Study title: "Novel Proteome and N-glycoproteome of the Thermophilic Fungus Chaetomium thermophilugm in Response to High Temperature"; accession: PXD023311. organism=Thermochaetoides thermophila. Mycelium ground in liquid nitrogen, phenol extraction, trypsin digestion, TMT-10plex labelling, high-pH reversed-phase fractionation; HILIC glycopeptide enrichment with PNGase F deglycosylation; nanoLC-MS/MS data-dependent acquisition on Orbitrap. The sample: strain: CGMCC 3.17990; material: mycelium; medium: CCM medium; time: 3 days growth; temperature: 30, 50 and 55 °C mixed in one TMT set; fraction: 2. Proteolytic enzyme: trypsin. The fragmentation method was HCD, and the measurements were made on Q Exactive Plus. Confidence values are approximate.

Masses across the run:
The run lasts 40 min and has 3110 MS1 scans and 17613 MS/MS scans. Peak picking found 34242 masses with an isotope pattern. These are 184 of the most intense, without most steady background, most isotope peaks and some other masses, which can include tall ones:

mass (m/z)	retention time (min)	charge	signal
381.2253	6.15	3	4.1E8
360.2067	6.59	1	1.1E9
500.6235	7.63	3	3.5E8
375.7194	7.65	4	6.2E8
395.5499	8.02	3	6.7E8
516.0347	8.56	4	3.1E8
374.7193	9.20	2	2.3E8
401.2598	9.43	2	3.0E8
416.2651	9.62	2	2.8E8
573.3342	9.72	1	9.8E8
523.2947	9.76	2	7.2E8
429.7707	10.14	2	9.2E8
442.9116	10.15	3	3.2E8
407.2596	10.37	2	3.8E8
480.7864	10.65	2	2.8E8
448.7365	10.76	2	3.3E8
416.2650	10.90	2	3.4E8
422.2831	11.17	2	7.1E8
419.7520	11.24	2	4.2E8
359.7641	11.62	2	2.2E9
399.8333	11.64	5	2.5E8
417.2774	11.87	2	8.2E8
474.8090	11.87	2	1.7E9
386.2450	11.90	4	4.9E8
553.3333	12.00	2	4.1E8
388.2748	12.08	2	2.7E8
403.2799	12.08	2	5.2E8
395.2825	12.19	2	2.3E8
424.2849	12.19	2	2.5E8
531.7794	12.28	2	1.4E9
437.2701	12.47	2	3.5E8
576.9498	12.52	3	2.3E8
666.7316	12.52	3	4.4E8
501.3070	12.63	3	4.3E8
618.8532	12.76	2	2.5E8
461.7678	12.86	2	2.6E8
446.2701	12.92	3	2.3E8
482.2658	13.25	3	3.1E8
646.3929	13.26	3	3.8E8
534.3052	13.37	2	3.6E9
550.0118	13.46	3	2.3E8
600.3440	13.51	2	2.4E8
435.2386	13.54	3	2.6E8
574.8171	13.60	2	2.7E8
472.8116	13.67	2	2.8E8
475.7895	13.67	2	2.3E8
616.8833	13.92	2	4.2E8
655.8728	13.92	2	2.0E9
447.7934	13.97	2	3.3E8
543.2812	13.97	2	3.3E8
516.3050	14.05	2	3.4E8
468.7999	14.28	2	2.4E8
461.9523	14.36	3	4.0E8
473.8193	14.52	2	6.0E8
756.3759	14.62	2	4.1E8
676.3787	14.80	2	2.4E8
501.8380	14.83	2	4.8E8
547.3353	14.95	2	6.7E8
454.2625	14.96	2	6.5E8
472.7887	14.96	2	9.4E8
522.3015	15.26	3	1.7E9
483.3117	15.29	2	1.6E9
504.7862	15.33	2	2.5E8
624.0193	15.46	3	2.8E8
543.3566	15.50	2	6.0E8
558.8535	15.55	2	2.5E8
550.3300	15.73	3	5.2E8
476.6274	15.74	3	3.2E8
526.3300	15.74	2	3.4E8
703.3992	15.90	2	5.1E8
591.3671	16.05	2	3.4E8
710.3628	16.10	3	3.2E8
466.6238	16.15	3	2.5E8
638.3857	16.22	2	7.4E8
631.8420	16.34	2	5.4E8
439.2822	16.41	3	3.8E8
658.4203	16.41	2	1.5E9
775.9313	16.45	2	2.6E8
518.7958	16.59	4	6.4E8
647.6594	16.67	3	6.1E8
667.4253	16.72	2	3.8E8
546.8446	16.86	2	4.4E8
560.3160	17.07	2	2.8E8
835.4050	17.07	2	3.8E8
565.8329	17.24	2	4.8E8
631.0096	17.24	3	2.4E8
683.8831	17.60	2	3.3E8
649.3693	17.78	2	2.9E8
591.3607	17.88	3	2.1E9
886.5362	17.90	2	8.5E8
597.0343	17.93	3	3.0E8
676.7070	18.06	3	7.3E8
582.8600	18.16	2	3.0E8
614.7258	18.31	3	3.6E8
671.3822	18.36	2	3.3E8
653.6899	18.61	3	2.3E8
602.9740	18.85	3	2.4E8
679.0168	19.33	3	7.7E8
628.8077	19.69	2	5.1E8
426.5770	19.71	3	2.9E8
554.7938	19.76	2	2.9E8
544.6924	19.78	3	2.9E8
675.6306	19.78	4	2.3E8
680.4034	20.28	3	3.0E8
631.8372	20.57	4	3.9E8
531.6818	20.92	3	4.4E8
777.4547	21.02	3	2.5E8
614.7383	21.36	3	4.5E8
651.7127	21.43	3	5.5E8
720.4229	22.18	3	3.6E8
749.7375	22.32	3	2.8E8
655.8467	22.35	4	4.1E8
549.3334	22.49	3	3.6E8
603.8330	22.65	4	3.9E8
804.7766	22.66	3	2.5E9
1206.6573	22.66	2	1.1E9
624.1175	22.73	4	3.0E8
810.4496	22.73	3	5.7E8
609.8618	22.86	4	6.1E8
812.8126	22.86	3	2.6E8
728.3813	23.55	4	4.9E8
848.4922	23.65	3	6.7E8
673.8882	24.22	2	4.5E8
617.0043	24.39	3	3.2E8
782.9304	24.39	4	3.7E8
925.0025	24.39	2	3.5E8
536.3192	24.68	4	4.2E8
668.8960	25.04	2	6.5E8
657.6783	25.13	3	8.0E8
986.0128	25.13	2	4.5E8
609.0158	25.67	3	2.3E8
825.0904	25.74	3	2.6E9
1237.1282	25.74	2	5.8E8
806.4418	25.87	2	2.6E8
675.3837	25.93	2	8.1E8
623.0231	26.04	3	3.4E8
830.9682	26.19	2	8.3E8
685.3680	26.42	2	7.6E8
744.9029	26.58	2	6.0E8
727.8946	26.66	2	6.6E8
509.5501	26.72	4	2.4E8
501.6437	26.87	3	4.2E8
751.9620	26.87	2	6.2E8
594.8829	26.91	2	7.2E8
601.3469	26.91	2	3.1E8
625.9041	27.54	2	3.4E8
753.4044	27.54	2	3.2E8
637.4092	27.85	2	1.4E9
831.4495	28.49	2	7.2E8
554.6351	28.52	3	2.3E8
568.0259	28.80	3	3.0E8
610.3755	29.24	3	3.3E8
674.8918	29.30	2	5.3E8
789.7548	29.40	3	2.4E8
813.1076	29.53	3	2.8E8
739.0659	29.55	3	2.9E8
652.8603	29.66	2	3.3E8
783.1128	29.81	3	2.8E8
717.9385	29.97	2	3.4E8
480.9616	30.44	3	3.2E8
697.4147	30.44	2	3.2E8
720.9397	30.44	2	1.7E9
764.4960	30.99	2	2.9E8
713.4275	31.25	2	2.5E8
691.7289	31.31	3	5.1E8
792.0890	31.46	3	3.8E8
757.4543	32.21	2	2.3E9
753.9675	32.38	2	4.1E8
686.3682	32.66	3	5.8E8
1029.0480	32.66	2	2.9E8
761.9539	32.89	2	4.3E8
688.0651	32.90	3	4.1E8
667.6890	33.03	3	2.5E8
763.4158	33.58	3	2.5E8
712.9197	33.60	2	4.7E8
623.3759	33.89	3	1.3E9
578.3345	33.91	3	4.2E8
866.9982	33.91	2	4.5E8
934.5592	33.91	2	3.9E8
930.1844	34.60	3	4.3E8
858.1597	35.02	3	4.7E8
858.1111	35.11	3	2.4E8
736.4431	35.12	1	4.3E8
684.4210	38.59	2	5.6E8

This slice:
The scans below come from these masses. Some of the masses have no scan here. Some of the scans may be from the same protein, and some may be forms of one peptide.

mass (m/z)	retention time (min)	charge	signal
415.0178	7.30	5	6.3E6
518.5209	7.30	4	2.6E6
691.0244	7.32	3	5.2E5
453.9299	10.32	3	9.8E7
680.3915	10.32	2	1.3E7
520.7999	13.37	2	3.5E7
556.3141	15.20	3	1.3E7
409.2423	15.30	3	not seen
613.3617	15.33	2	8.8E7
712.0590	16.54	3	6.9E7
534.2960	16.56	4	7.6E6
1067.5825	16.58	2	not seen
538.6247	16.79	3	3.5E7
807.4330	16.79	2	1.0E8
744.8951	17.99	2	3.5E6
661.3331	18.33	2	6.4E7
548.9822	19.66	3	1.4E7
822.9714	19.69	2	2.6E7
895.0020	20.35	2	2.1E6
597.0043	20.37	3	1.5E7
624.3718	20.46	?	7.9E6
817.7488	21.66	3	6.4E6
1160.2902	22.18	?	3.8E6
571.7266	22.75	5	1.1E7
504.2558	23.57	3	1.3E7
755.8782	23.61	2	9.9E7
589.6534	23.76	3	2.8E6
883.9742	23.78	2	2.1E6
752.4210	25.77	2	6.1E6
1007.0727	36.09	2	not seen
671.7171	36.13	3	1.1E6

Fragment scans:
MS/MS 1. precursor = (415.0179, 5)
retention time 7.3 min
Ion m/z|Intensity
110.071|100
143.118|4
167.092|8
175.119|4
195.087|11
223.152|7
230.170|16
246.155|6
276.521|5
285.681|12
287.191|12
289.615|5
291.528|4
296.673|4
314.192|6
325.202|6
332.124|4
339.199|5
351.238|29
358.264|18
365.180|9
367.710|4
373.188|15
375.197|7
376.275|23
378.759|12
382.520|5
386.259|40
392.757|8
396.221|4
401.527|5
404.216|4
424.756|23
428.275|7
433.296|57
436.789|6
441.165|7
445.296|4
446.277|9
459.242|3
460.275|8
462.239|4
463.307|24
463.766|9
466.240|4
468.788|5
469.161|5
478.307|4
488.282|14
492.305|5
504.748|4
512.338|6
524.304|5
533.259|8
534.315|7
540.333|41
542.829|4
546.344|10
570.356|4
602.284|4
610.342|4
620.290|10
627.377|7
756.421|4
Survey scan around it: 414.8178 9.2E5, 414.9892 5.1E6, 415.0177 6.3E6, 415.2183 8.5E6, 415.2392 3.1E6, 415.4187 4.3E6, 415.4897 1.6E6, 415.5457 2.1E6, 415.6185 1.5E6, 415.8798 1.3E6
Proposed peptides:
* (tmt)-GVPGHGGC(cam)GHGLEGHGK(tmt) | 99%
Identified fragments: Imm-H = 110.071; int. GH-CO = 167.092; int. GH = 195.087; whole tag = 230.170; y(3)^2+ = 285.681; b(1) = 287.191; y(4)^2+ = 314.192; b(5)^2+ = 339.199; a(2) = 358.264; b(6)^2+ = 367.710; y(1) = 376.275; b(10)^3+ = 382.520; b(2) = 386.259; b(7)^2+ = 396.221; b(11)^3+ = 401.527; y(2) = 433.296; y(7)^2+ = 463.766; b(9)^2+ = 504.748; a(4) = 512.338; b(4) = 540.333; y(3) = 570.356; y(4) = 627.377; y(5) = 756.421

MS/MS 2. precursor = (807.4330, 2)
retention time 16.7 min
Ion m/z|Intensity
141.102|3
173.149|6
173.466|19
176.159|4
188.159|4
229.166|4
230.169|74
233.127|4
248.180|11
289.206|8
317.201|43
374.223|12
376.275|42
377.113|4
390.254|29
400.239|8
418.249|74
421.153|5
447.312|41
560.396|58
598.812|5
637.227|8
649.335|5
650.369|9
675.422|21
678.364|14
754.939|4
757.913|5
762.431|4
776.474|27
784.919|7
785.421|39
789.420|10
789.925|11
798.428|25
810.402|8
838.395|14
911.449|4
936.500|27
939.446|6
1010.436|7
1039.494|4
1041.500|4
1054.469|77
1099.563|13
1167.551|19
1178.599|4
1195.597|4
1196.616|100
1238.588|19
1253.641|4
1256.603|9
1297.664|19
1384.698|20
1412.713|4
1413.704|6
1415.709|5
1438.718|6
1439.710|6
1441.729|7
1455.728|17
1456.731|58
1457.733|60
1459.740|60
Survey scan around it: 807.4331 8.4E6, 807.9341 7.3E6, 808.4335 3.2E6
Proposed peptides:
* (tmt)-STPYC(cam)TDIAK(tmt) | 99%
Identified fragments: whole tag = 230.169; a(1) = 289.206; b(1) = 317.201; y(1) = 376.275; int. C(cam)TD = 377.113; a(2) = 390.254; b(2)-H2O = 400.239; b(2) = 418.249; int. PYC(cam) = 421.153; y(2) = 447.312; y(3) = 560.396; y(8)^2+ = 598.812; int. PYC(cam)TD = 637.227; y(9)^2+ = 649.335; a(4) = 650.369; y(4) = 675.422; b(4) = 678.364; y(5) = 776.474; prec-H2O^2+ = 798.428; a(5) = 810.402; b(5) = 838.395; a(6) = 911.449; y(6) = 936.500; b(6) = 939.446; b(7) = 1054.469; y(7) = 1099.563; b(8) = 1167.551; y(8)-H2O = 1178.599; y(8) = 1196.616; b(9) = 1238.588; y(9) = 1297.664

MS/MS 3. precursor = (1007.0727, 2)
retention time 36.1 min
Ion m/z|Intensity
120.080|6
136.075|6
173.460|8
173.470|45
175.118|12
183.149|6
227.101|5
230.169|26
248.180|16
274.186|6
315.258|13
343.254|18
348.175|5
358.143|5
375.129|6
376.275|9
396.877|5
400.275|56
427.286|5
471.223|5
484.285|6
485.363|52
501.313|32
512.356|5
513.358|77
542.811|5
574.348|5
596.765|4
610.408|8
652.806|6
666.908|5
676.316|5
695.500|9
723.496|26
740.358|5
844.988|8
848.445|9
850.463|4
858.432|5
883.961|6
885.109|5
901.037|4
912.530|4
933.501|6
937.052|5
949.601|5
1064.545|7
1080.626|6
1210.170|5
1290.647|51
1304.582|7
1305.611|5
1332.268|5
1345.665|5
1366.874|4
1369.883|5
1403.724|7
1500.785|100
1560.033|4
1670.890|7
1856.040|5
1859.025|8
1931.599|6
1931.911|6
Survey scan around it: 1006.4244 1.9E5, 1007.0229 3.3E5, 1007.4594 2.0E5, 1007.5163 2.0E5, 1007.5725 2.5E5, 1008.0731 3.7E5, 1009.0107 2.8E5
Proposed peptides:
* (tmt)-LGIPIPEMIFGDNLVR | 99%
Identified fragments: Imm-F = 120.080; y(1) = 175.118; int. PE = 227.101; whole tag = 230.169; y(2) = 274.186; a(1) = 315.258; b(1) = 343.254; int. PEM = 358.143; b(2) = 400.275; int. IPEM = 471.223; y(4)-NH3 = 484.285; a(3) = 485.363; y(4) = 501.313; b(3) = 513.358; b(4) = 610.408; a(5) = 695.500; b(5) = 723.496; y(8) = 933.501; y(9) = 1064.545; b(8) = 1080.626; y(11) = 1290.647; y(12) = 1403.724; y(13) = 1500.785; y(15) = 1670.890

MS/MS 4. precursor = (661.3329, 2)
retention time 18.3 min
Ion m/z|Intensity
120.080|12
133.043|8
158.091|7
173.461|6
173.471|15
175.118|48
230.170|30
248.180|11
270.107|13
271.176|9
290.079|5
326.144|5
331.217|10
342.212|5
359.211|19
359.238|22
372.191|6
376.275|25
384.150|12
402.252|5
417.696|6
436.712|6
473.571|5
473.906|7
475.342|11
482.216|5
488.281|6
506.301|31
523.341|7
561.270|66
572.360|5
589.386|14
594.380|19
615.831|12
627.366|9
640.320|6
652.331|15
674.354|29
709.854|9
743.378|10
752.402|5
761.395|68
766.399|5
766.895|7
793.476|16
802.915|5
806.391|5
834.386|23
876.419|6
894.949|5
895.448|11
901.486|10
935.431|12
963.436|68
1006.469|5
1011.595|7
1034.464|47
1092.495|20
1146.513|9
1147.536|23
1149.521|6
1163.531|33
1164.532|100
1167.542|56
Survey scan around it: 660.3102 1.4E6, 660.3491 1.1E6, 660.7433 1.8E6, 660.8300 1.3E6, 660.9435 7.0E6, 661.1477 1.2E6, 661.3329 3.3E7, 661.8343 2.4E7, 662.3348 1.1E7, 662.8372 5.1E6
Proposed peptides:
* (tmt)-ESDLC(cam)EALR | 99%
Identified fragments: Imm-C(cam) = 133.043; y(1)-NH3 = 158.091; y(1) = 175.118; whole tag = 230.170; y(2)-NH3 = 271.176; int. C(cam)E = 290.079; a(1) = 331.217; y(3)-NH3 = 342.212; b(1) = 359.211; y(3) = 359.238; y(4) = 488.281; b(3) = 561.270; prec-H2O^2+ = 652.331; b(4) = 674.354; y(6)-H2O = 743.378; y(6) = 761.395; a(5) = 806.391; b(5) = 834.386; y(7) = 876.419; a(7) = 1006.469; b(7) = 1034.464

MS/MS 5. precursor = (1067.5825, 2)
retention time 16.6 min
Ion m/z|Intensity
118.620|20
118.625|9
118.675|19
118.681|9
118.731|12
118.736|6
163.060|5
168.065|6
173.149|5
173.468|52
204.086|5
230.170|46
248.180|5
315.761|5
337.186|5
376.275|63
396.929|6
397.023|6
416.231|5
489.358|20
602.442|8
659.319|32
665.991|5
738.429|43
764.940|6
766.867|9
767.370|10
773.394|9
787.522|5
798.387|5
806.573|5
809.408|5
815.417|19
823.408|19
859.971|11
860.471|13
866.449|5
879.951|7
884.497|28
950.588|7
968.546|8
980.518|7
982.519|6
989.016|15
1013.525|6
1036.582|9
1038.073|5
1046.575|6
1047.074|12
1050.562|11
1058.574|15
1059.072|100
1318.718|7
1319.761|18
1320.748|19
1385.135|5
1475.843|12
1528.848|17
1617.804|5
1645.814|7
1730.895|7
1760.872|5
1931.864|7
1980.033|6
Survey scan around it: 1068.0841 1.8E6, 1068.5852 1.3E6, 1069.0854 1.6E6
Proposed peptides:
* (tmt)-GEQDRPGSQYGQLIK(tmt) | 99%
Identified fragments: whole tag = 230.170; y(1) = 376.275; b(2) = 416.231; y(2) = 489.358; y(3) = 602.442; b(4) = 659.319; y(11)^2+ = 738.429; b(12)^2+ = 766.867; b(12)^2+ 13C = 767.370; y(5) = 787.522; b(5)-NH3 = 798.387; b(5) = 815.417; b(13)^2+ = 823.408; y(13)^2+ = 859.971; y(13)^2+ 13C = 860.471; b(14)^2+ = 879.951; y(6) = 950.588; prec-H2O^2+ = 1058.574; prec-NH3^2+ = 1059.072; y(10) = 1319.761; y(11) = 1475.843; a(13) = 1617.804; b(13) = 1645.814

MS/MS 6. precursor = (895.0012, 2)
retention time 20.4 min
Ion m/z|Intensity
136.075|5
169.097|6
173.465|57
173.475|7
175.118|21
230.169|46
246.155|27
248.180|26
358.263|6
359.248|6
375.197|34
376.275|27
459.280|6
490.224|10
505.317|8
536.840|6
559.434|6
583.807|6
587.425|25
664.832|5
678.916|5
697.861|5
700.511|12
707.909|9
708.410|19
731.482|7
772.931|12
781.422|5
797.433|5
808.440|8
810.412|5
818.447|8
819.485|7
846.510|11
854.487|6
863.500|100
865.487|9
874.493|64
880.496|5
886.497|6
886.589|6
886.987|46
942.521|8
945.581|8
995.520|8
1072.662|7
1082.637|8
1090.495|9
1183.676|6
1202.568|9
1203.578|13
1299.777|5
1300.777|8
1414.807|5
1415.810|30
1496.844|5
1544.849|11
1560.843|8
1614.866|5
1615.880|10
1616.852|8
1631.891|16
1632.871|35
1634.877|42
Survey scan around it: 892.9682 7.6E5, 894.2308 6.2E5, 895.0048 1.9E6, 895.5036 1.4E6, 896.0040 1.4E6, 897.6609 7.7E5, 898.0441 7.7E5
Proposed peptides:
* (tmt)-K(tmt)LWANVEDEAR | 99%
Identified fragments: y(1) = 175.118; whole tag = 230.169; y(2) = 246.155; y(3) = 375.197; y(4) = 490.224; a(1) = 559.434; b(1) = 587.425; b(2) = 700.511; b(8)^2+ = 707.909; b(3) = 886.589; y(10) = 1202.568; y(10) 13C = 1203.578; b(7) = 1299.777; b(7) 13C = 1300.777; b(8) = 1414.807

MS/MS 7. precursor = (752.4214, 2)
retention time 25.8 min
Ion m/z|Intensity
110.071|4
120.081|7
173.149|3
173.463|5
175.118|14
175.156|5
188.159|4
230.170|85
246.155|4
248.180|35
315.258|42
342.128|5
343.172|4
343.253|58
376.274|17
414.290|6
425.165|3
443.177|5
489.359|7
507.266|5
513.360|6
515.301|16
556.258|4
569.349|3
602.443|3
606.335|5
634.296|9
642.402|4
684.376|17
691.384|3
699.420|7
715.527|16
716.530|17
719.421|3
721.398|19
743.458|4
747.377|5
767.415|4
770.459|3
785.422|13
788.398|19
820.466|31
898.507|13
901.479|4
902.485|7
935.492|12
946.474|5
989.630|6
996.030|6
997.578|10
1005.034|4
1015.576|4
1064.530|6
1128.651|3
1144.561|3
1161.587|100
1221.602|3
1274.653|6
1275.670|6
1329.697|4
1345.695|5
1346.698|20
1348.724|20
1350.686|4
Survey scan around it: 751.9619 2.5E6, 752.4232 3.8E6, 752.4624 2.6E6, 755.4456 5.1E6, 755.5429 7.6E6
Proposed peptides:
* (tmt)-LPEDTIVFNAR | 99%
Identified fragments: Imm-F = 120.081; y(1) = 175.118; whole tag = 230.170; y(2) = 246.155; a(1) = 315.258; int. PED = 342.128; y(3)-NH3 = 343.172; b(1) = 343.253; int. PEDT = 443.177; y(4) = 507.266; int. PEDTI = 556.258; b(3) = 569.349; y(5) = 606.335; b(4) = 684.376; y(6) = 719.421; b(5)-H2O = 767.415; b(5) = 785.422; y(7) = 820.466; b(6) = 898.507; y(8) = 935.492; b(7) = 997.578; y(9) = 1064.530; y(10)-NH3 = 1144.561; y(10) = 1161.587

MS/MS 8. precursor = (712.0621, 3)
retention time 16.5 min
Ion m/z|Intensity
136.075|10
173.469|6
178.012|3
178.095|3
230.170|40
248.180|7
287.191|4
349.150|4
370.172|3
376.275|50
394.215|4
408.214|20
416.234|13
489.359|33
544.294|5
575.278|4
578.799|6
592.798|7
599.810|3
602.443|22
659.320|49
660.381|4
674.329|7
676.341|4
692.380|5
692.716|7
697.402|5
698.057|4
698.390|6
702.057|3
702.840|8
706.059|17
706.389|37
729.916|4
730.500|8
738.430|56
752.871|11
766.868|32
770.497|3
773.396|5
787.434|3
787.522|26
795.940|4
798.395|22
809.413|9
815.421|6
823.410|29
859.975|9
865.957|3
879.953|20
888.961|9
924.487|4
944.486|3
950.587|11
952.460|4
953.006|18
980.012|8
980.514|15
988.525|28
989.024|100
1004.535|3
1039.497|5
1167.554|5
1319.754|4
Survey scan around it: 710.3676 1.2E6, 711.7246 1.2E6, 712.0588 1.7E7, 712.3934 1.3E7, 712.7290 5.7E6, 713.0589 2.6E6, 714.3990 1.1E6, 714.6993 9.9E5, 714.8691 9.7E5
The same neutral mass as scan 5, in a different charge state and at about the same time. Shared peaks include scan 5's y(1), y(2), y(3), y(5), y(6), y(10), y(11)^2+ and y(13)^2+.
Proposed peptides:
* (tmt)-GEQDRPGSQYGQLIK(tmt) | 99%
Identified fragments: Imm-Y = 136.075; whole tag = 230.170; b(1) = 287.191; int. QYG = 349.150; int. PGSQ = 370.172; y(1) = 376.275; b(5)^2+ = 408.214; b(2) = 416.234; y(2) = 489.359; b(3) = 544.294; b(9)^2+ = 592.798; y(3) = 602.443; b(4) = 659.320; y(10)^2+ = 660.381; b(10)^2+ = 674.329; b(11)^2+ = 702.840; prec-H2O^3+ = 706.059; prec-NH3^3+ = 706.389; y(11)-NH3^2+ = 729.916; y(4) = 730.500; y(11)^2+ = 738.430; b(12)^2+ = 766.868; y(5)-NH3 = 770.497; y(12)-NH3^2+ = 787.434; y(5) = 787.522; y(12)^2+ = 795.940; b(5)-NH3 = 798.395; b(5) = 815.421; b(13)^2+ = 823.410; y(13)^2+ = 859.975; b(14)^2+ = 879.953; y(14)^2+ = 924.487; y(6) = 950.587; b(7)-NH3 = 952.460; b(8)-NH3 = 1039.497; b(9)-NH3 = 1167.554; y(10) = 1319.754

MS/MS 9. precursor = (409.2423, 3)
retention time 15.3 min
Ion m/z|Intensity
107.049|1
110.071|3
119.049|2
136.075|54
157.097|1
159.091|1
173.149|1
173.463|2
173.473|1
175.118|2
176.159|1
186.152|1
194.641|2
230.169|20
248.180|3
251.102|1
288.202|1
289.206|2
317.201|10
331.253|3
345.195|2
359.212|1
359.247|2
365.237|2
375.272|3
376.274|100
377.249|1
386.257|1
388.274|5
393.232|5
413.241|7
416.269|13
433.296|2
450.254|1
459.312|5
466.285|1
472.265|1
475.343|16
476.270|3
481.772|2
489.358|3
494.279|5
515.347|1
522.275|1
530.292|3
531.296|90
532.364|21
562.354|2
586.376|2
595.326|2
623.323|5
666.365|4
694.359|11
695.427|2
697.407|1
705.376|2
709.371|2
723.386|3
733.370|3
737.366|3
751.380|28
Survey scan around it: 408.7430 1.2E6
Proposed peptides:
* (tmt)-SVDYGVK(tmt) | 98%
Identified fragments: Imm-Y = 136.075; int. GV = 157.097; whole tag = 230.169; a(1) = 289.206; b(1) = 317.201; y(1)-NH3 = 359.247; y(1) = 376.274; a(2) = 388.274; b(2) = 416.269; y(2) = 475.343; b(3) = 531.296; y(3) = 532.364; a(4) = 666.365; b(4) = 694.359; y(4) = 695.427; a(5) = 723.386; b(5)-H2O = 733.370; b(5) = 751.380

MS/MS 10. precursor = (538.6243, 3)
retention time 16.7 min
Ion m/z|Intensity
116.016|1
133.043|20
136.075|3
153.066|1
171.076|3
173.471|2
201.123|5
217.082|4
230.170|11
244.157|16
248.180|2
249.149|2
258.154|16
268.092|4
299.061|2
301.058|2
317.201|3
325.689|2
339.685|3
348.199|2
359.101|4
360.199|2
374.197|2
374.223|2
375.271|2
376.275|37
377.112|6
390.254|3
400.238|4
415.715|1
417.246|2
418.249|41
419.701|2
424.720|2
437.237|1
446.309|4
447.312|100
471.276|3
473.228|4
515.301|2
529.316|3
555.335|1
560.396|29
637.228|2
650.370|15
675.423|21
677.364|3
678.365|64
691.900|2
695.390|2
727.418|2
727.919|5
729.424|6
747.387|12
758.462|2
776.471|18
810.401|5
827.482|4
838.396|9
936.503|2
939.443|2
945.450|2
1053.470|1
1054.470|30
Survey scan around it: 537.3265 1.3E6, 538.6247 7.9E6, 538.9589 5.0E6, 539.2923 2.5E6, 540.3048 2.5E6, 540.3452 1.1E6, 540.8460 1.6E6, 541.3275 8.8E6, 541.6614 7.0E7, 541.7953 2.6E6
Same neutral mass as scan 2, in a different charge state and at about the same time. Shared peaks include scan 2's b(6), b(7), y(1), y(2), y(3), y(4), y(5) and y(6).
Proposed peptides:
* (tmt)-STPYC(cam)TDIAK(tmt) | 99%
Identified fragments: Imm-C(cam) = 133.043; Imm-Y = 136.075; int. TD = 217.082; whole tag = 230.170; b(1) = 317.201; int. C(cam)TD-H2O = 359.101; y(1) = 376.275; int. C(cam)TD = 377.112; a(2) = 390.254; b(2)-H2O = 400.238; b(2) = 418.249; y(2) = 447.312; b(3) = 515.301; y(3) = 560.396; int. PYC(cam)TD = 637.228; a(4) = 650.370; y(4) = 675.423; b(4) = 678.365; y(5)-H2O = 758.462; y(5) = 776.471; a(5) = 810.401; b(5) = 838.396; y(6) = 936.503; b(6) = 939.443; b(7) = 1054.470

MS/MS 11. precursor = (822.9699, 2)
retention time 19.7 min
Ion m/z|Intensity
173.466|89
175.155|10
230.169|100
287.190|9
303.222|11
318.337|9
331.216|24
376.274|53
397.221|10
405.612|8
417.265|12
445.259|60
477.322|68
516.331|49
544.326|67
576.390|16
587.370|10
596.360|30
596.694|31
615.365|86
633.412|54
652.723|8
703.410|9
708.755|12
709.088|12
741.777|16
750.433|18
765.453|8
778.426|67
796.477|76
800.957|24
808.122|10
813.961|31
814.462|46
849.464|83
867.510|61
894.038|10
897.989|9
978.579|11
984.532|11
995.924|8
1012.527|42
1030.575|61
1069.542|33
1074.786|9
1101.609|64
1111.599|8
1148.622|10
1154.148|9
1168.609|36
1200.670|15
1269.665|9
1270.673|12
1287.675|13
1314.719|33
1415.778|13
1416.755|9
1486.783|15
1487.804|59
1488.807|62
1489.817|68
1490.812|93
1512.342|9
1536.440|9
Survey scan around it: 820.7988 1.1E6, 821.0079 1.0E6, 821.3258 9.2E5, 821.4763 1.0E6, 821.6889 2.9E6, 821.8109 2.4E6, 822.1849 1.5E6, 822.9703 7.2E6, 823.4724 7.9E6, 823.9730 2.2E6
Proposed peptides:
* (tmt)-TNVAYAYGVTK(tmt) | 99%
Identified fragments: whole tag = 230.169; a(1) = 303.222; b(1) = 331.216; y(1) = 376.274; a(2) = 417.265; b(2) = 445.259; y(2) = 477.322; a(3) = 516.331; b(3) = 544.326; y(3) = 576.390; a(4) = 587.370; b(4) = 615.365; y(4) = 633.412; a(5) = 750.433; b(5) = 778.426; y(5) = 796.477; prec-H2O^2+ = 813.961; prec-NH3^2+ = 814.462; b(6) = 849.464; y(6) = 867.510; a(7) = 984.532; b(7) = 1012.527; y(7) = 1030.575; b(8) = 1069.542; y(8) = 1101.609; b(9) = 1168.609; y(9) = 1200.670; b(10) = 1269.665; b(10) 13C = 1270.673; y(10) = 1314.719

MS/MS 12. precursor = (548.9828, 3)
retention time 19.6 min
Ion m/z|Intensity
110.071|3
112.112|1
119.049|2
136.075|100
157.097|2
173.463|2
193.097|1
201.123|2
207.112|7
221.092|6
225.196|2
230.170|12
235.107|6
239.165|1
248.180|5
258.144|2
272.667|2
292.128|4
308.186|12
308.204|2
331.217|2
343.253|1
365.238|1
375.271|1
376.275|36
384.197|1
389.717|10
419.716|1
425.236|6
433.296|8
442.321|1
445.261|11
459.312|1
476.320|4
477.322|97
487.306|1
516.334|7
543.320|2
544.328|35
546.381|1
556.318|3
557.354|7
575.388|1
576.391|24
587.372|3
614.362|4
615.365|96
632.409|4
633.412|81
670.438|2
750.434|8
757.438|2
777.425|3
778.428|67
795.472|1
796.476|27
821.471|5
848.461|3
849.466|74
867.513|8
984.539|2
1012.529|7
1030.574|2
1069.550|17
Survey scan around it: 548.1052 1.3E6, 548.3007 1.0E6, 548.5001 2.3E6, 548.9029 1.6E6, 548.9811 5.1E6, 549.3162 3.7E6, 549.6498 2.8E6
Same neutral mass as scan 11, at another charge and at about the same time. Shared peaks include scan 11's b(8), y(1), y(2), y(3), y(4), y(5), y(6) and y(7).
Proposed peptides:
* (tmt)-TNVAYAYGVTK(tmt) | 99%
Identified fragments: Imm-Y = 136.075; int. GV = 157.097; int. YG-CO = 193.097; int. VT = 201.123; int. AY-CO = 207.112; int. YG = 221.092; whole tag = 230.170; int. AY = 235.107; y(2)^2+ = 239.165; int. GVT = 258.144; int. AYG = 292.128; y(4)-H2O^2+ = 308.204; b(1) = 331.217; y(1) = 376.275; b(2) = 445.261; y(2)-H2O = 459.312; y(2) = 477.322; a(3) = 516.334; b(3) = 544.328; y(3) = 576.391; a(4) = 587.372; b(4) = 615.365; y(4) = 633.412; a(5) = 750.434; b(5) = 778.428; y(5) = 796.476; a(6) = 821.471; b(6) = 849.466; y(6) = 867.513; a(7) = 984.539; b(7) = 1012.529; y(7) = 1030.574; b(8) = 1069.550

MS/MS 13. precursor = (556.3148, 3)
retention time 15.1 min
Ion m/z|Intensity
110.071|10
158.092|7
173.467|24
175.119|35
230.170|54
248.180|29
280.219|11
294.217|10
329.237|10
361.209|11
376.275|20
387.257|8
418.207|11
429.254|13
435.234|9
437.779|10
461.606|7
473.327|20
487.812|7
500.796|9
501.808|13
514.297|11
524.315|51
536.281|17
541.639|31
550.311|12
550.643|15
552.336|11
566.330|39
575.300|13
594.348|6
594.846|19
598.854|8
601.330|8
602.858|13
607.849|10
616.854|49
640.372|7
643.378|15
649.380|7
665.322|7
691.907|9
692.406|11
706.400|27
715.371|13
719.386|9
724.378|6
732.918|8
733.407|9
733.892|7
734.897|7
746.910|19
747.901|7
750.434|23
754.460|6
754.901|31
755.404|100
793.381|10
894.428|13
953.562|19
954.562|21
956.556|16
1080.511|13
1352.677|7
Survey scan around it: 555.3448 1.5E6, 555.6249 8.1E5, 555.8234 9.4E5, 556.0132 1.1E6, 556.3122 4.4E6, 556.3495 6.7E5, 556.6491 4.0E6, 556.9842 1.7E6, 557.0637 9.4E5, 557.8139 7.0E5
Proposed peptides:
* (tmt)-K(tmt)WTQETPYR | 99%
Identified fragments: y(1)-NH3 = 158.092; y(1) = 175.119; whole tag = 230.170; b(1)^2+ = 294.217; b(2)^2+ = 387.257; y(3)-NH3 = 418.207; y(3) = 435.234; b(3)^2+ = 437.779; b(4)^2+ = 501.808; y(4) = 536.281; prec-H2O^3+ = 550.311; prec-NH3^3+ = 550.643; b(5)^2+ = 566.330; b(6)-H2O^2+ = 607.849; b(6)^2+ = 616.854; y(5) = 665.322; b(8)^2+ = 746.910; y(6) = 793.381; y(7) = 894.428; y(8) = 1080.511

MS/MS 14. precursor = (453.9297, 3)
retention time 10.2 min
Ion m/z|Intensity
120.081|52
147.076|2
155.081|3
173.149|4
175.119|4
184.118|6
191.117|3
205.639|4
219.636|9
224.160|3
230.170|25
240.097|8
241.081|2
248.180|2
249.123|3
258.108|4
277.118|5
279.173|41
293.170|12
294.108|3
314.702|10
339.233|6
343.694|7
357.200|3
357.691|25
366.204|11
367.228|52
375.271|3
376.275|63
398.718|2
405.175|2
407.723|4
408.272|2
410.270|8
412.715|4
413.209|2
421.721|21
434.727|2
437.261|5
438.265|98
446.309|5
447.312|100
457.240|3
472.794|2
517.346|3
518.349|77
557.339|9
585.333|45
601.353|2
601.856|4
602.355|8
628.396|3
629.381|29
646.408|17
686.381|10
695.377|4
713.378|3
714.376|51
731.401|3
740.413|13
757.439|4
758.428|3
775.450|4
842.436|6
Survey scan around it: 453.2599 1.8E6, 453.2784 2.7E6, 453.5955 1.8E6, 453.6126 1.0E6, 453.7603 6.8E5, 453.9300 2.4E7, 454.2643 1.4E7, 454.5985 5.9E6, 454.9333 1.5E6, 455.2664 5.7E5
Proposed peptides:
* (tmt)-HAFEQAAK(tmt) | 99%
Identified fragments: Imm-F = 120.081; b(1)^2+ = 184.118; b(2)^2+ = 219.636; y(2)^2+ = 224.160; whole tag = 230.170; int. EQ-H2O = 240.097; int. FE-CO = 249.123; int. EQ = 258.108; int. FE = 277.118; b(3)^2+ = 293.170; a(1) = 339.233; b(4)^2+ = 357.691; b(1) = 367.228; y(1) = 376.275; int. FEQ = 405.175; a(2) = 410.270; b(5)-H2O^2+ = 412.715; b(5)-NH3^2+ = 413.209; b(5)^2+ = 421.721; b(2) = 438.265; y(2) = 447.312; b(6)^2+ = 457.240; y(3) = 518.349; a(3) = 557.339; b(3) = 585.333; y(4)-H2O = 628.396; y(4)-NH3 = 629.381; y(4) = 646.408; a(4) = 686.381; b(4) = 714.376; y(5)-H2O = 757.439; y(5)-NH3 = 758.428; y(5) = 775.450; b(5) = 842.436

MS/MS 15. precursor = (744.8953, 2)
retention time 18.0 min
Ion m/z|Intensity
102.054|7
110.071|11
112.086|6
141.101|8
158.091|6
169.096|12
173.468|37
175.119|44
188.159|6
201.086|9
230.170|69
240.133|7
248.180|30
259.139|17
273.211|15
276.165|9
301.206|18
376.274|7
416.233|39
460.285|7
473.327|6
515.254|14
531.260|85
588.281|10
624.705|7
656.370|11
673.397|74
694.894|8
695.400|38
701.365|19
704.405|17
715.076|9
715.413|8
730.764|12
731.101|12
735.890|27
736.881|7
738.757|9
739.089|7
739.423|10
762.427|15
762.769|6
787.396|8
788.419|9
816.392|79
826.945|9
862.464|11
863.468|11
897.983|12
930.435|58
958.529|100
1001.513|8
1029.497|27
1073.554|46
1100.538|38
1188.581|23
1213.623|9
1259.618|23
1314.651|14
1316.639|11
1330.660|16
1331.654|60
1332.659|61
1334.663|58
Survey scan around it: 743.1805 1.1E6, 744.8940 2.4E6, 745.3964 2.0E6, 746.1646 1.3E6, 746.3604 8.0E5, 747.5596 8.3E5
Proposed peptides:
* (tmt)-ADN(deam)GLDNVAITR | 99%
Identified fragments: Imm-R-NH3 = 112.086; y(1)-NH3 = 158.091; y(1) = 175.119; whole tag = 230.170; y(2)-NH3 = 259.139; a(1) = 273.211; y(2) = 276.165; b(1) = 301.206; b(2) = 416.233; y(4) = 460.285; b(3) = 531.260; b(4) = 588.281; y(6)-NH3 = 656.370; y(6) = 673.397; b(5) = 701.365; prec-H2O^2+ = 735.890; y(7) = 788.419; b(6) = 816.392; b(7) = 930.435; y(9) = 958.529; a(8) = 1001.513; b(8) = 1029.497; y(10) = 1073.554; b(9) = 1100.538; y(11) = 1188.581; b(10) = 1213.623

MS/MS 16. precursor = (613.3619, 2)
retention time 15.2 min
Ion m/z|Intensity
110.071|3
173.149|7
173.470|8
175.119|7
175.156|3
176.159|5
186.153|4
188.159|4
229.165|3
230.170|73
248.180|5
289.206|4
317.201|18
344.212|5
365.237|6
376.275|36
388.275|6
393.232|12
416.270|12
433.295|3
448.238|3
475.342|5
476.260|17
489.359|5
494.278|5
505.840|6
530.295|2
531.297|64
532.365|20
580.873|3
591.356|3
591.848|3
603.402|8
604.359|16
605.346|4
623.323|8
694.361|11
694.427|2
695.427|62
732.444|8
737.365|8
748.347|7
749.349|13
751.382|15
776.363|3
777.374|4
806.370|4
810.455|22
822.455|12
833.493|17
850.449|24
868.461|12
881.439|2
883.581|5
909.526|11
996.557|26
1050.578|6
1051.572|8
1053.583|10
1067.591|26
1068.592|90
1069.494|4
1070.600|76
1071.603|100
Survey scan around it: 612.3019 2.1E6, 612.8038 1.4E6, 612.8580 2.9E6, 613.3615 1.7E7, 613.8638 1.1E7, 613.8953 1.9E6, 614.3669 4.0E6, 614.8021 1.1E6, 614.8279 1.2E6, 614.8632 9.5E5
Same neutral mass as scan 9, at another charge and at about the same time. Shared peaks include that scan's b(2), b(3), b(4), b(5), y(1), y(2), y(3) and y(4).
Proposed peptides:
* (tmt)-SVDYGVK(tmt) | 99%
Identified fragments: whole tag = 230.170; a(1) = 289.206; b(1) = 317.201; y(1) = 376.275; a(2) = 388.275; b(2) = 416.270; y(2) = 475.342; b(3) = 531.297; y(3) = 532.365; prec-H2O^2+ = 604.359; b(4) = 694.361; y(4) = 695.427; b(5) = 751.382; y(5) = 810.455; a(6) = 822.455; b(6) = 850.449; y(6) = 909.526

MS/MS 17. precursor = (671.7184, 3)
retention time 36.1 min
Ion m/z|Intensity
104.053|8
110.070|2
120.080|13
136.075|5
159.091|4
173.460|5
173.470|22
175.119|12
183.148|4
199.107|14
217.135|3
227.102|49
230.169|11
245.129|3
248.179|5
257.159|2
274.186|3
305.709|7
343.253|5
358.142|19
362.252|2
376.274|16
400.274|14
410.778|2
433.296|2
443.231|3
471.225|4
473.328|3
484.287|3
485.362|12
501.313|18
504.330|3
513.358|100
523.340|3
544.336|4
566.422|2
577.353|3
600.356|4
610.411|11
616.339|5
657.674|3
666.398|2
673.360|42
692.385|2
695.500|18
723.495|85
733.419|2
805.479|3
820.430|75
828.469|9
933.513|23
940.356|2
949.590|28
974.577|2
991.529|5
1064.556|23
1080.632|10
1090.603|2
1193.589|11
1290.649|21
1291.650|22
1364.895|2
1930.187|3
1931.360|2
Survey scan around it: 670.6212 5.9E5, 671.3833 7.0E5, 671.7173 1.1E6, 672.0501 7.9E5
The same neutral mass as scan 3, in a different charge state and at about the same time. Shared peaks include that scan's b(5), b(8), y(1), y(2), y(4), y(8), y(9) and y(11).
Proposed peptides:
* (tmt)-LGIPIPEMIFGDNLVR | 99%
Identified fragments: Imm-M = 104.053; Imm-F = 120.080; y(1) = 175.119; int. PE-CO = 199.107; int. MI-CO = 217.135; int. PE = 227.102; whole tag = 230.169; int. MI = 245.129; y(2)-NH3 = 257.159; y(2) = 274.186; b(1) = 343.253; int. PEM = 358.142; b(2) = 400.274; int. IPEM = 471.225; y(4)-NH3 = 484.287; a(3) = 485.362; y(4) = 501.313; b(3) = 513.358; b(4) = 610.411; y(5) = 616.339; y(6) = 673.360; a(5) = 695.500; b(5) = 723.495; y(7) = 820.430; y(8) = 933.513; b(7) = 949.590; y(9) = 1064.556; b(8) = 1080.632; y(10) = 1193.589; y(11) = 1290.649; y(11) 13C = 1291.650

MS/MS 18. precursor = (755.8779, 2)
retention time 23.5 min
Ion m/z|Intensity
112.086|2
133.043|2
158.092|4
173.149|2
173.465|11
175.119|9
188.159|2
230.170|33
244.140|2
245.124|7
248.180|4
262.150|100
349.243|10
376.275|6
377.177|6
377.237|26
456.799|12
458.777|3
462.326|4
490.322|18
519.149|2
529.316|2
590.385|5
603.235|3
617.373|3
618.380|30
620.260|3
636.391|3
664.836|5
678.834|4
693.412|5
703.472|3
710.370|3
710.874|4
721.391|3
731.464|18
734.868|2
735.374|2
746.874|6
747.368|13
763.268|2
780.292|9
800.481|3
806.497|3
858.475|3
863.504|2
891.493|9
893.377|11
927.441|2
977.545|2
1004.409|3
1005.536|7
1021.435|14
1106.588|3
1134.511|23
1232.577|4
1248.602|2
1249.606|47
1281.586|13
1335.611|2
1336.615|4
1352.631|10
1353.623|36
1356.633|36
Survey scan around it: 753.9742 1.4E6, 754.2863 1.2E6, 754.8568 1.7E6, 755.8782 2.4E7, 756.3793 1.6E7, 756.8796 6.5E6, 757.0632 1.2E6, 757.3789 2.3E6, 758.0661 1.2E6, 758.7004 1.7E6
Proposed peptides:
* (tmt)-FLQLC(cam)NEDSR | 99%
Identified fragments: Imm-R-NH3 = 112.086; Imm-C(cam) = 133.043; y(1)-NH3 = 158.092; y(1) = 175.119; whole tag = 230.170; y(2)-H2O = 244.140; y(2)-NH3 = 245.124; y(2) = 262.150; a(1) = 349.243; y(3) = 377.177; b(1) = 377.237; a(2) = 462.326; b(2) = 490.322; int. C(cam)NED = 519.149; a(3) = 590.385; y(5)-NH3 = 603.235; b(3) = 618.380; y(5) = 620.260; a(4) = 703.472; b(4) = 731.464; prec-H2O^2+ = 746.874; prec-NH3^2+ = 747.368; y(6)-NH3 = 763.268; y(6) = 780.292; a(5) = 863.504; b(5) = 891.493; y(7) = 893.377; a(6) = 977.545; y(8)-NH3 = 1004.409; b(6) = 1005.536; y(8) = 1021.435; y(9) = 1134.511; b(8)-NH3 = 1232.577; b(8) = 1249.606

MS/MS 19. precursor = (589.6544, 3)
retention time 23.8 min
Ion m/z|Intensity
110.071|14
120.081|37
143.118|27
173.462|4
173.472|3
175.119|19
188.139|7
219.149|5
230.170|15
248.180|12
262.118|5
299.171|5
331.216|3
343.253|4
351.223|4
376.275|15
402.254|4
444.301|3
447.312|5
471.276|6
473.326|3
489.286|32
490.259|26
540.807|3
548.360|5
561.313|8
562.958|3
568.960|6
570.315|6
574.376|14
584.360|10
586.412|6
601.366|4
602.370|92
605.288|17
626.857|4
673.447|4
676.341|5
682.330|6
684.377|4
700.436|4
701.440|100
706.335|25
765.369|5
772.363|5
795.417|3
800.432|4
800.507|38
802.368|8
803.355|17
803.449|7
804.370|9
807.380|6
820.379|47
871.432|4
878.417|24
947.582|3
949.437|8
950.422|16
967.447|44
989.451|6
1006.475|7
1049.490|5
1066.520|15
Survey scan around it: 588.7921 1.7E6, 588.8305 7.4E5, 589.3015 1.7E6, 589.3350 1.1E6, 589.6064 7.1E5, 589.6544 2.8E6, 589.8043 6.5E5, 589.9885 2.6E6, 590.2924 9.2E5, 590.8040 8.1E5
Proposed peptides:
* (tmt)-TASIVVFNTDSVER | 99%
Identified fragments: Imm-F = 120.081; y(1) = 175.119; whole tag = 230.170; int. FN = 262.118; b(1) = 331.216; b(2) = 402.254; b(3)-H2O = 471.276; b(3) = 489.286; y(4) = 490.259; a(4) = 574.376; b(4)-H2O = 584.360; b(4) = 602.370; y(5) = 605.288; a(5) = 673.447; b(5) = 701.440; y(6) = 706.335; b(6) = 800.507; y(7)-H2O = 802.368; y(7)-NH3 = 803.355; y(7) = 820.379; b(7) = 947.582; y(8)-H2O = 949.437; y(8)-NH3 = 950.422; y(8) = 967.447; y(9)-NH3 = 1049.490; y(9) = 1066.520

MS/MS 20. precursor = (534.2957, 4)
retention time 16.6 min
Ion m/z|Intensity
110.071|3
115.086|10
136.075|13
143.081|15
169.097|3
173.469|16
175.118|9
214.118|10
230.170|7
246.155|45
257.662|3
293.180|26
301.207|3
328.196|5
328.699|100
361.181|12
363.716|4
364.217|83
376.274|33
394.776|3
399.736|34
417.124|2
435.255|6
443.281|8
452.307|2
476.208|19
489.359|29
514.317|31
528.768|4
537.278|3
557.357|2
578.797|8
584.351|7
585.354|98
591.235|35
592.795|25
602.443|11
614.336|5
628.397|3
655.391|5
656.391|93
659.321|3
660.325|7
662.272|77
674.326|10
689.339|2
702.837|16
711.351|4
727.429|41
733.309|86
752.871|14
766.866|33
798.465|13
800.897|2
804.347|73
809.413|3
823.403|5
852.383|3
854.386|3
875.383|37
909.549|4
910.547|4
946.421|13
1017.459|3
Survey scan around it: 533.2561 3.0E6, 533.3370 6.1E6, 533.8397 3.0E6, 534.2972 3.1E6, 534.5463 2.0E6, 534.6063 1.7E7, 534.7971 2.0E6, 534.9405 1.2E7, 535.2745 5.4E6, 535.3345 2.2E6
Same neutral mass as scan 5, at another charge and at about the same time. The peaks in common include scan 5's b(4), b(12)^2+, b(13)^2+, y(1), y(2) and y(3).
Proposed peptides:
* (tmt)-GEQDRPGSQYGQLIK(tmt) | 90%
Identified fragments: Imm-Y = 136.075; whole tag = 230.170; y(1) = 376.274; y(2) = 489.359; b(8)^2+ = 528.768; b(9)^2+ = 592.795; y(3) = 602.443; b(4) = 659.321; b(10)^2+ = 674.326; b(11)^2+ = 702.837; b(12)^2+ = 766.866; b(13)^2+ = 823.403
Likely also present: (tmt)-AAAAAAAAAAADDDAR (3+, m/z 534.61): y(1) = 175.118; y(2) = 246.155; y(3) = 361.181; b(3) = 443.281; y(4) = 476.208; b(4) = 514.317; b(5) = 585.354; y(5) = 591.235; b(6) = 656.391; y(6) = 662.272; b(7) = 727.429; y(7) = 733.309; b(8) = 798.465; y(8) = 804.347; y(9) = 875.383; y(10) = 946.421; y(11) = 1017.459

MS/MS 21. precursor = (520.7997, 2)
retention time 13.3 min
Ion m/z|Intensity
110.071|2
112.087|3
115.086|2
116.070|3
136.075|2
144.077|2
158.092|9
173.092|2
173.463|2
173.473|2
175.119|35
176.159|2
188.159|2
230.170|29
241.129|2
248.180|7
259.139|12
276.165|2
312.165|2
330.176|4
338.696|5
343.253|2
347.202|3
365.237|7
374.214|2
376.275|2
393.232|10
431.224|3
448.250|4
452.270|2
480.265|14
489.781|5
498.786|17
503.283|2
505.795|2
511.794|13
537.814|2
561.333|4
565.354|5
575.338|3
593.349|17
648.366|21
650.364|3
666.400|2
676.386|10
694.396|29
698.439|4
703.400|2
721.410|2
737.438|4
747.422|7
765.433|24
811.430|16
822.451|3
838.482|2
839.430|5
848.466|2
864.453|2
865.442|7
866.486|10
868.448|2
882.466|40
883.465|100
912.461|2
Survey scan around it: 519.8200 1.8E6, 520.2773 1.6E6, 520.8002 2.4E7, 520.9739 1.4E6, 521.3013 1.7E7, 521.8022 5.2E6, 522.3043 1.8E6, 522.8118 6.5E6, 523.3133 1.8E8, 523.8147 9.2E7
Proposed peptides:
* (tmt)-YSITATR | 99%
Identified fragments: Imm-R-NH3 = 112.087; Imm-Y = 136.075; y(1)-NH3 = 158.092; int. TA = 173.092; y(1) = 175.119; whole tag = 230.170; y(2)-NH3 = 259.139; y(2) = 276.165; y(3)-NH3 = 330.176; y(3) = 347.202; a(1) = 365.237; b(1) = 393.232; y(4)-NH3 = 431.224; y(4) = 448.250; a(2) = 452.270; b(2) = 480.265; prec-H2O^2+ = 511.794; y(5) = 561.333; a(3) = 565.354; b(3)-H2O = 575.338; b(3) = 593.349; y(6) = 648.366; a(4) = 666.400; b(4)-H2O = 676.386; b(4) = 694.396; a(5) = 737.438; b(5)-H2O = 747.422; b(5) = 765.433; a(6) = 838.482; b(6)-H2O = 848.466; b(6) = 866.486

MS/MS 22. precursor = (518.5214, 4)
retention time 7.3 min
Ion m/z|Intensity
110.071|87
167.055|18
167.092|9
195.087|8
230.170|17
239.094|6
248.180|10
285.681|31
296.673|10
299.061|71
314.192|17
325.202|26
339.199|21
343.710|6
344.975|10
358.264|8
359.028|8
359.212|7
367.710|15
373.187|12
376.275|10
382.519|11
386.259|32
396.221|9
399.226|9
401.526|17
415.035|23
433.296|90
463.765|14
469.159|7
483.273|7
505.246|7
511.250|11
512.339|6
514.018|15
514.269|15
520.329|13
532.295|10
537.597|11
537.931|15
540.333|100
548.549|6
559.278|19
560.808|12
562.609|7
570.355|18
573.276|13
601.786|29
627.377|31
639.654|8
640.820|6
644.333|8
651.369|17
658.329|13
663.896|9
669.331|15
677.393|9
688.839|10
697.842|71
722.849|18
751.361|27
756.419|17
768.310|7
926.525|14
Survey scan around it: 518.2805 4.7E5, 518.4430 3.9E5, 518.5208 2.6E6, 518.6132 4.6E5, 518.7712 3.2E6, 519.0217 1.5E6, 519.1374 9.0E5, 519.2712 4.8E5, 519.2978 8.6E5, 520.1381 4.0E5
The same neutral mass as scan 1, at another charge and at about the same time. The peaks in common include scan 1's y(1), y(2), y(3), y(3)^2+, y(4), y(4)^2+, y(5) and y(7)^2+.
Proposed peptides:
* (tmt)-GVPGHGGC(cam)GHGLEGHGK(tmt) | 99%
Identified fragments: Imm-H = 110.071; int. GH-CO = 167.092; int. GH = 195.087; whole tag = 230.170; y(3)^2+ = 285.681; y(4)^2+ = 314.192; b(5)^2+ = 339.199; a(2) = 358.264; b(6)^2+ = 367.710; y(1) = 376.275; b(10)^3+ = 382.519; b(2) = 386.259; b(7)^2+ = 396.221; b(11)^3+ = 401.526; y(2) = 433.296; y(7)^2+ = 463.765; y(13)^3+ = 511.250; a(4) = 512.339; prec-H2O^4+ = 514.018; prec-NH3^4+ = 514.269; y(8)^2+ = 532.295; b(4) = 540.333; y(9)^2+ = 560.808; y(15)^3+ = 562.609; y(3) = 570.355; b(10)^2+ = 573.276; b(11)^2+ = 601.786; y(4) = 627.377; y(10)^2+ = 640.820; b(12)^2+ = 658.329; y(11)^2+ = 669.331; b(5) = 677.393; y(12)-H2O^2+ = 688.839; y(12)^2+ = 697.842; b(13)^2+ = 722.849; b(14)^2+ = 751.361; y(5) = 756.419; y(7) = 926.525

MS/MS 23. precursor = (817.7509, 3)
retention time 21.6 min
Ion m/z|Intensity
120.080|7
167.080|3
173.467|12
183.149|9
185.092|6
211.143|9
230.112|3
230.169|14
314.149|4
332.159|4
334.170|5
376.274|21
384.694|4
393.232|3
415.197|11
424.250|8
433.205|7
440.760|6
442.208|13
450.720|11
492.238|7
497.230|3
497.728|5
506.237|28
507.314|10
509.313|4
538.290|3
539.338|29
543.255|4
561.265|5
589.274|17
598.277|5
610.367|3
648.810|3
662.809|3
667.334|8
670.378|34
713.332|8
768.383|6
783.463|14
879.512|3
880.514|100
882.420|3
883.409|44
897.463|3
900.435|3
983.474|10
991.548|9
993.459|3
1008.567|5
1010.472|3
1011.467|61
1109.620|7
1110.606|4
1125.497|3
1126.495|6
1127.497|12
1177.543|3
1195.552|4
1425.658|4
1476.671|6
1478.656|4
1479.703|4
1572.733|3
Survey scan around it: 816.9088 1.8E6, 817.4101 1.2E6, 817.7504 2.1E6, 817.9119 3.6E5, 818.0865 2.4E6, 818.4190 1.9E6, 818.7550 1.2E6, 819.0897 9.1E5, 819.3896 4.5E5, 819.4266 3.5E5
Proposed peptides:
* (tmt)-GHNETDQPSFTQPLMYK(tmt) | 99%
Identified fragments: Imm-F = 120.080; int. PS-H2O = 167.080; int. PL-CO = 183.149; int. PS = 185.092; int. PL = 211.143; int. TQ = 230.112; whole tag = 230.169; int. PSF-H2O = 314.149; int. PSF = 332.159; b(4)^2+ = 334.170; y(1) = 376.274; b(5)^2+ = 384.694; b(2) = 424.250; b(6)-H2O^2+ = 433.205; y(5)^2+ = 440.760; b(6)^2+ = 442.208; b(7)-H2O^2+ = 497.230; b(7)-NH3^2+ = 497.728; b(7)^2+ = 506.237; b(3) = 538.290; y(2) = 539.338; int. PSFTQ = 561.265; b(9)-H2O^2+ = 589.274; b(9)^2+ = 598.277; b(10)-H2O^2+ = 662.809; b(4) = 667.334; y(3) = 670.378; b(11)-H2O^2+ = 713.332; b(5) = 768.383; y(4) = 783.463; y(5) = 880.514; b(6) = 883.409; a(7) = 983.474; y(6)-NH3 = 991.548; b(7)-H2O = 993.459; y(6) = 1008.567; b(7) = 1011.467; y(7) = 1109.620; b(9)-H2O = 1177.543; b(9) = 1195.552; b(11)-H2O = 1425.658

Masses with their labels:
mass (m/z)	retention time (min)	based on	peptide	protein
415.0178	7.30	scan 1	(tmt)-GVPGHGGC(cam)GHGLEGHGK(tmt)	Heterokaryon incompatibility protein HET-C-like protein (G0RYJ7)
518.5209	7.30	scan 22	(tmt)-GVPGHGGC(cam)GHGLEGHGK(tmt)	Heterokaryon incompatibility protein HET-C-like protein (G0RYJ7)
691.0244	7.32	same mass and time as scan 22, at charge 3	(tmt)-GVPGHGGC(cam)GHGLEGHGK(tmt)	Heterokaryon incompatibility protein HET-C-like protein (G0RYJ7)
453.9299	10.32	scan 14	(tmt)-HAFEQAAK(tmt)	Amidohydrolase-related domain-containing protein (G0S318)
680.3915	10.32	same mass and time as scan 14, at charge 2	(tmt)-HAFEQAAK(tmt)	Amidohydrolase-related domain-containing protein (G0S318)
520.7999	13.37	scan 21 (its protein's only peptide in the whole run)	(tmt)-YSITATR	Uncharacterized protein (G0S9R2) (rests on one peptide)
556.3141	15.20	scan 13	(tmt)-K(tmt)WTQETPYR	Heterokaryon incompatibility protein HET-C-like protein (G0RYJ7)
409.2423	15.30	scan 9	(tmt)-SVDYGVK(tmt)	2-oxoglutarate dehydrogenase, mitochondrial (G0RZ09)
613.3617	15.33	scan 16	(tmt)-SVDYGVK(tmt)	2-oxoglutarate dehydrogenase, mitochondrial (G0RZ09)
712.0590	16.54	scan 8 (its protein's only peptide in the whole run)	(tmt)-GEQDRPGSQYGQLIK(tmt)	Uridylate kinase (G0SBP9) (rests on one peptide)
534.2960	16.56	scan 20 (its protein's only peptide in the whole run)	(tmt)-GEQDRPGSQYGQLIK(tmt)	Uridylate kinase (G0SBP9) (rests on one peptide)
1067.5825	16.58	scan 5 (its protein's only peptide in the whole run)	(tmt)-GEQDRPGSQYGQLIK(tmt)	Uridylate kinase (G0SBP9) (rests on one peptide)
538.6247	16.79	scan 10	(tmt)-STPYC(cam)TDIAK(tmt)	2-oxoglutarate dehydrogenase, mitochondrial (G0RZ09)
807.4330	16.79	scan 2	(tmt)-STPYC(cam)TDIAK(tmt)	2-oxoglutarate dehydrogenase, mitochondrial (G0RZ09)
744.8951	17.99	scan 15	(tmt)-ADN(deam)GLDNVAITR	2-oxoglutarate dehydrogenase, mitochondrial (G0RZ09)
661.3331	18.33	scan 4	(tmt)-ESDLC(cam)EALR	Heterokaryon incompatibility protein HET-C-like protein (G0RYJ7)
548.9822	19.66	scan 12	(tmt)-TNVAYAYGVTK(tmt)	Amidohydrolase-related domain-containing protein (G0S318)
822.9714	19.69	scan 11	(tmt)-TNVAYAYGVTK(tmt)	Amidohydrolase-related domain-containing protein (G0S318)
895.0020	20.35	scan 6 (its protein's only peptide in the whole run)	(tmt)-K(tmt)LWANVEDEAR	Tyrosine--tRNA ligase (G0SD63) (rests on one peptide)
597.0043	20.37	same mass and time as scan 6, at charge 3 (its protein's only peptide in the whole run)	(tmt)-K(tmt)LWANVEDEAR	Tyrosine--tRNA ligase (G0SD63) (rests on one peptide)
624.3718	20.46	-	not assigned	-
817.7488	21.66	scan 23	(tmt)-GHNETDQPSFTQPLMYK(tmt)	2-oxoglutarate dehydrogenase, mitochondrial (G0RZ09)
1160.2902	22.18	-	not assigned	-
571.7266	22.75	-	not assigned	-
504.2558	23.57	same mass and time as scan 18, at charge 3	(tmt)-FLQLC(cam)NEDSR	2-oxoglutarate dehydrogenase, mitochondrial (G0RZ09)
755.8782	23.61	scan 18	(tmt)-FLQLC(cam)NEDSR	2-oxoglutarate dehydrogenase, mitochondrial (G0RZ09)
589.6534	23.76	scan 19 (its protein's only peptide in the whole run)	(tmt)-TASIVVFNTDSVER	Uncharacterized protein (G0S667) (rests on one peptide)
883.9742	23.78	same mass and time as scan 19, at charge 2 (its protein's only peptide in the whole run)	(tmt)-TASIVVFNTDSVER	Uncharacterized protein (G0S667) (rests on one peptide)
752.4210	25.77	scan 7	(tmt)-LPEDTIVFNAR	Amidohydrolase-related domain-containing protein (G0S318)
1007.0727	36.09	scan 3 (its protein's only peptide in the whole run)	(tmt)-LGIPIPEMIFGDNLVR	Uncharacterized protein (G0S439) (rests on one peptide)
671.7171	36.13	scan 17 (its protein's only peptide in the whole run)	(tmt)-LGIPIPEMIFGDNLVR	Uncharacterized protein (G0S439) (rests on one peptide)

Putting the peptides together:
- Scans 1, 4, 13 and 22: 3 peptides of Heterokaryon incompatibility protein HET-C-like protein (CTHT_0006940, G0RYJ7, Chaetomium thermophilum). These scans cover residues 213-221, 550-558 and 595-611 of its 764 residues.
- Scans 2, 9, 10, 15, 16, 18 and 23: 5 peptides of 2-oxoglutarate dehydrogenase, mitochondrial (CTHT_0001270, G0RZ09, Chaetomium thermophilum). These scans cover residues 311-317, 471-480, 526-542, 811-820 and 930-941 of its 1042 residues.
- Scans 7, 11, 12 and 14: 3 peptides of Amidohydrolase-related domain-containing protein (CTHT_0019320, G0S318, Chaetomium thermophilum). These scans cover residues 172-182, 324-331 and 693-703 of its 984 residues.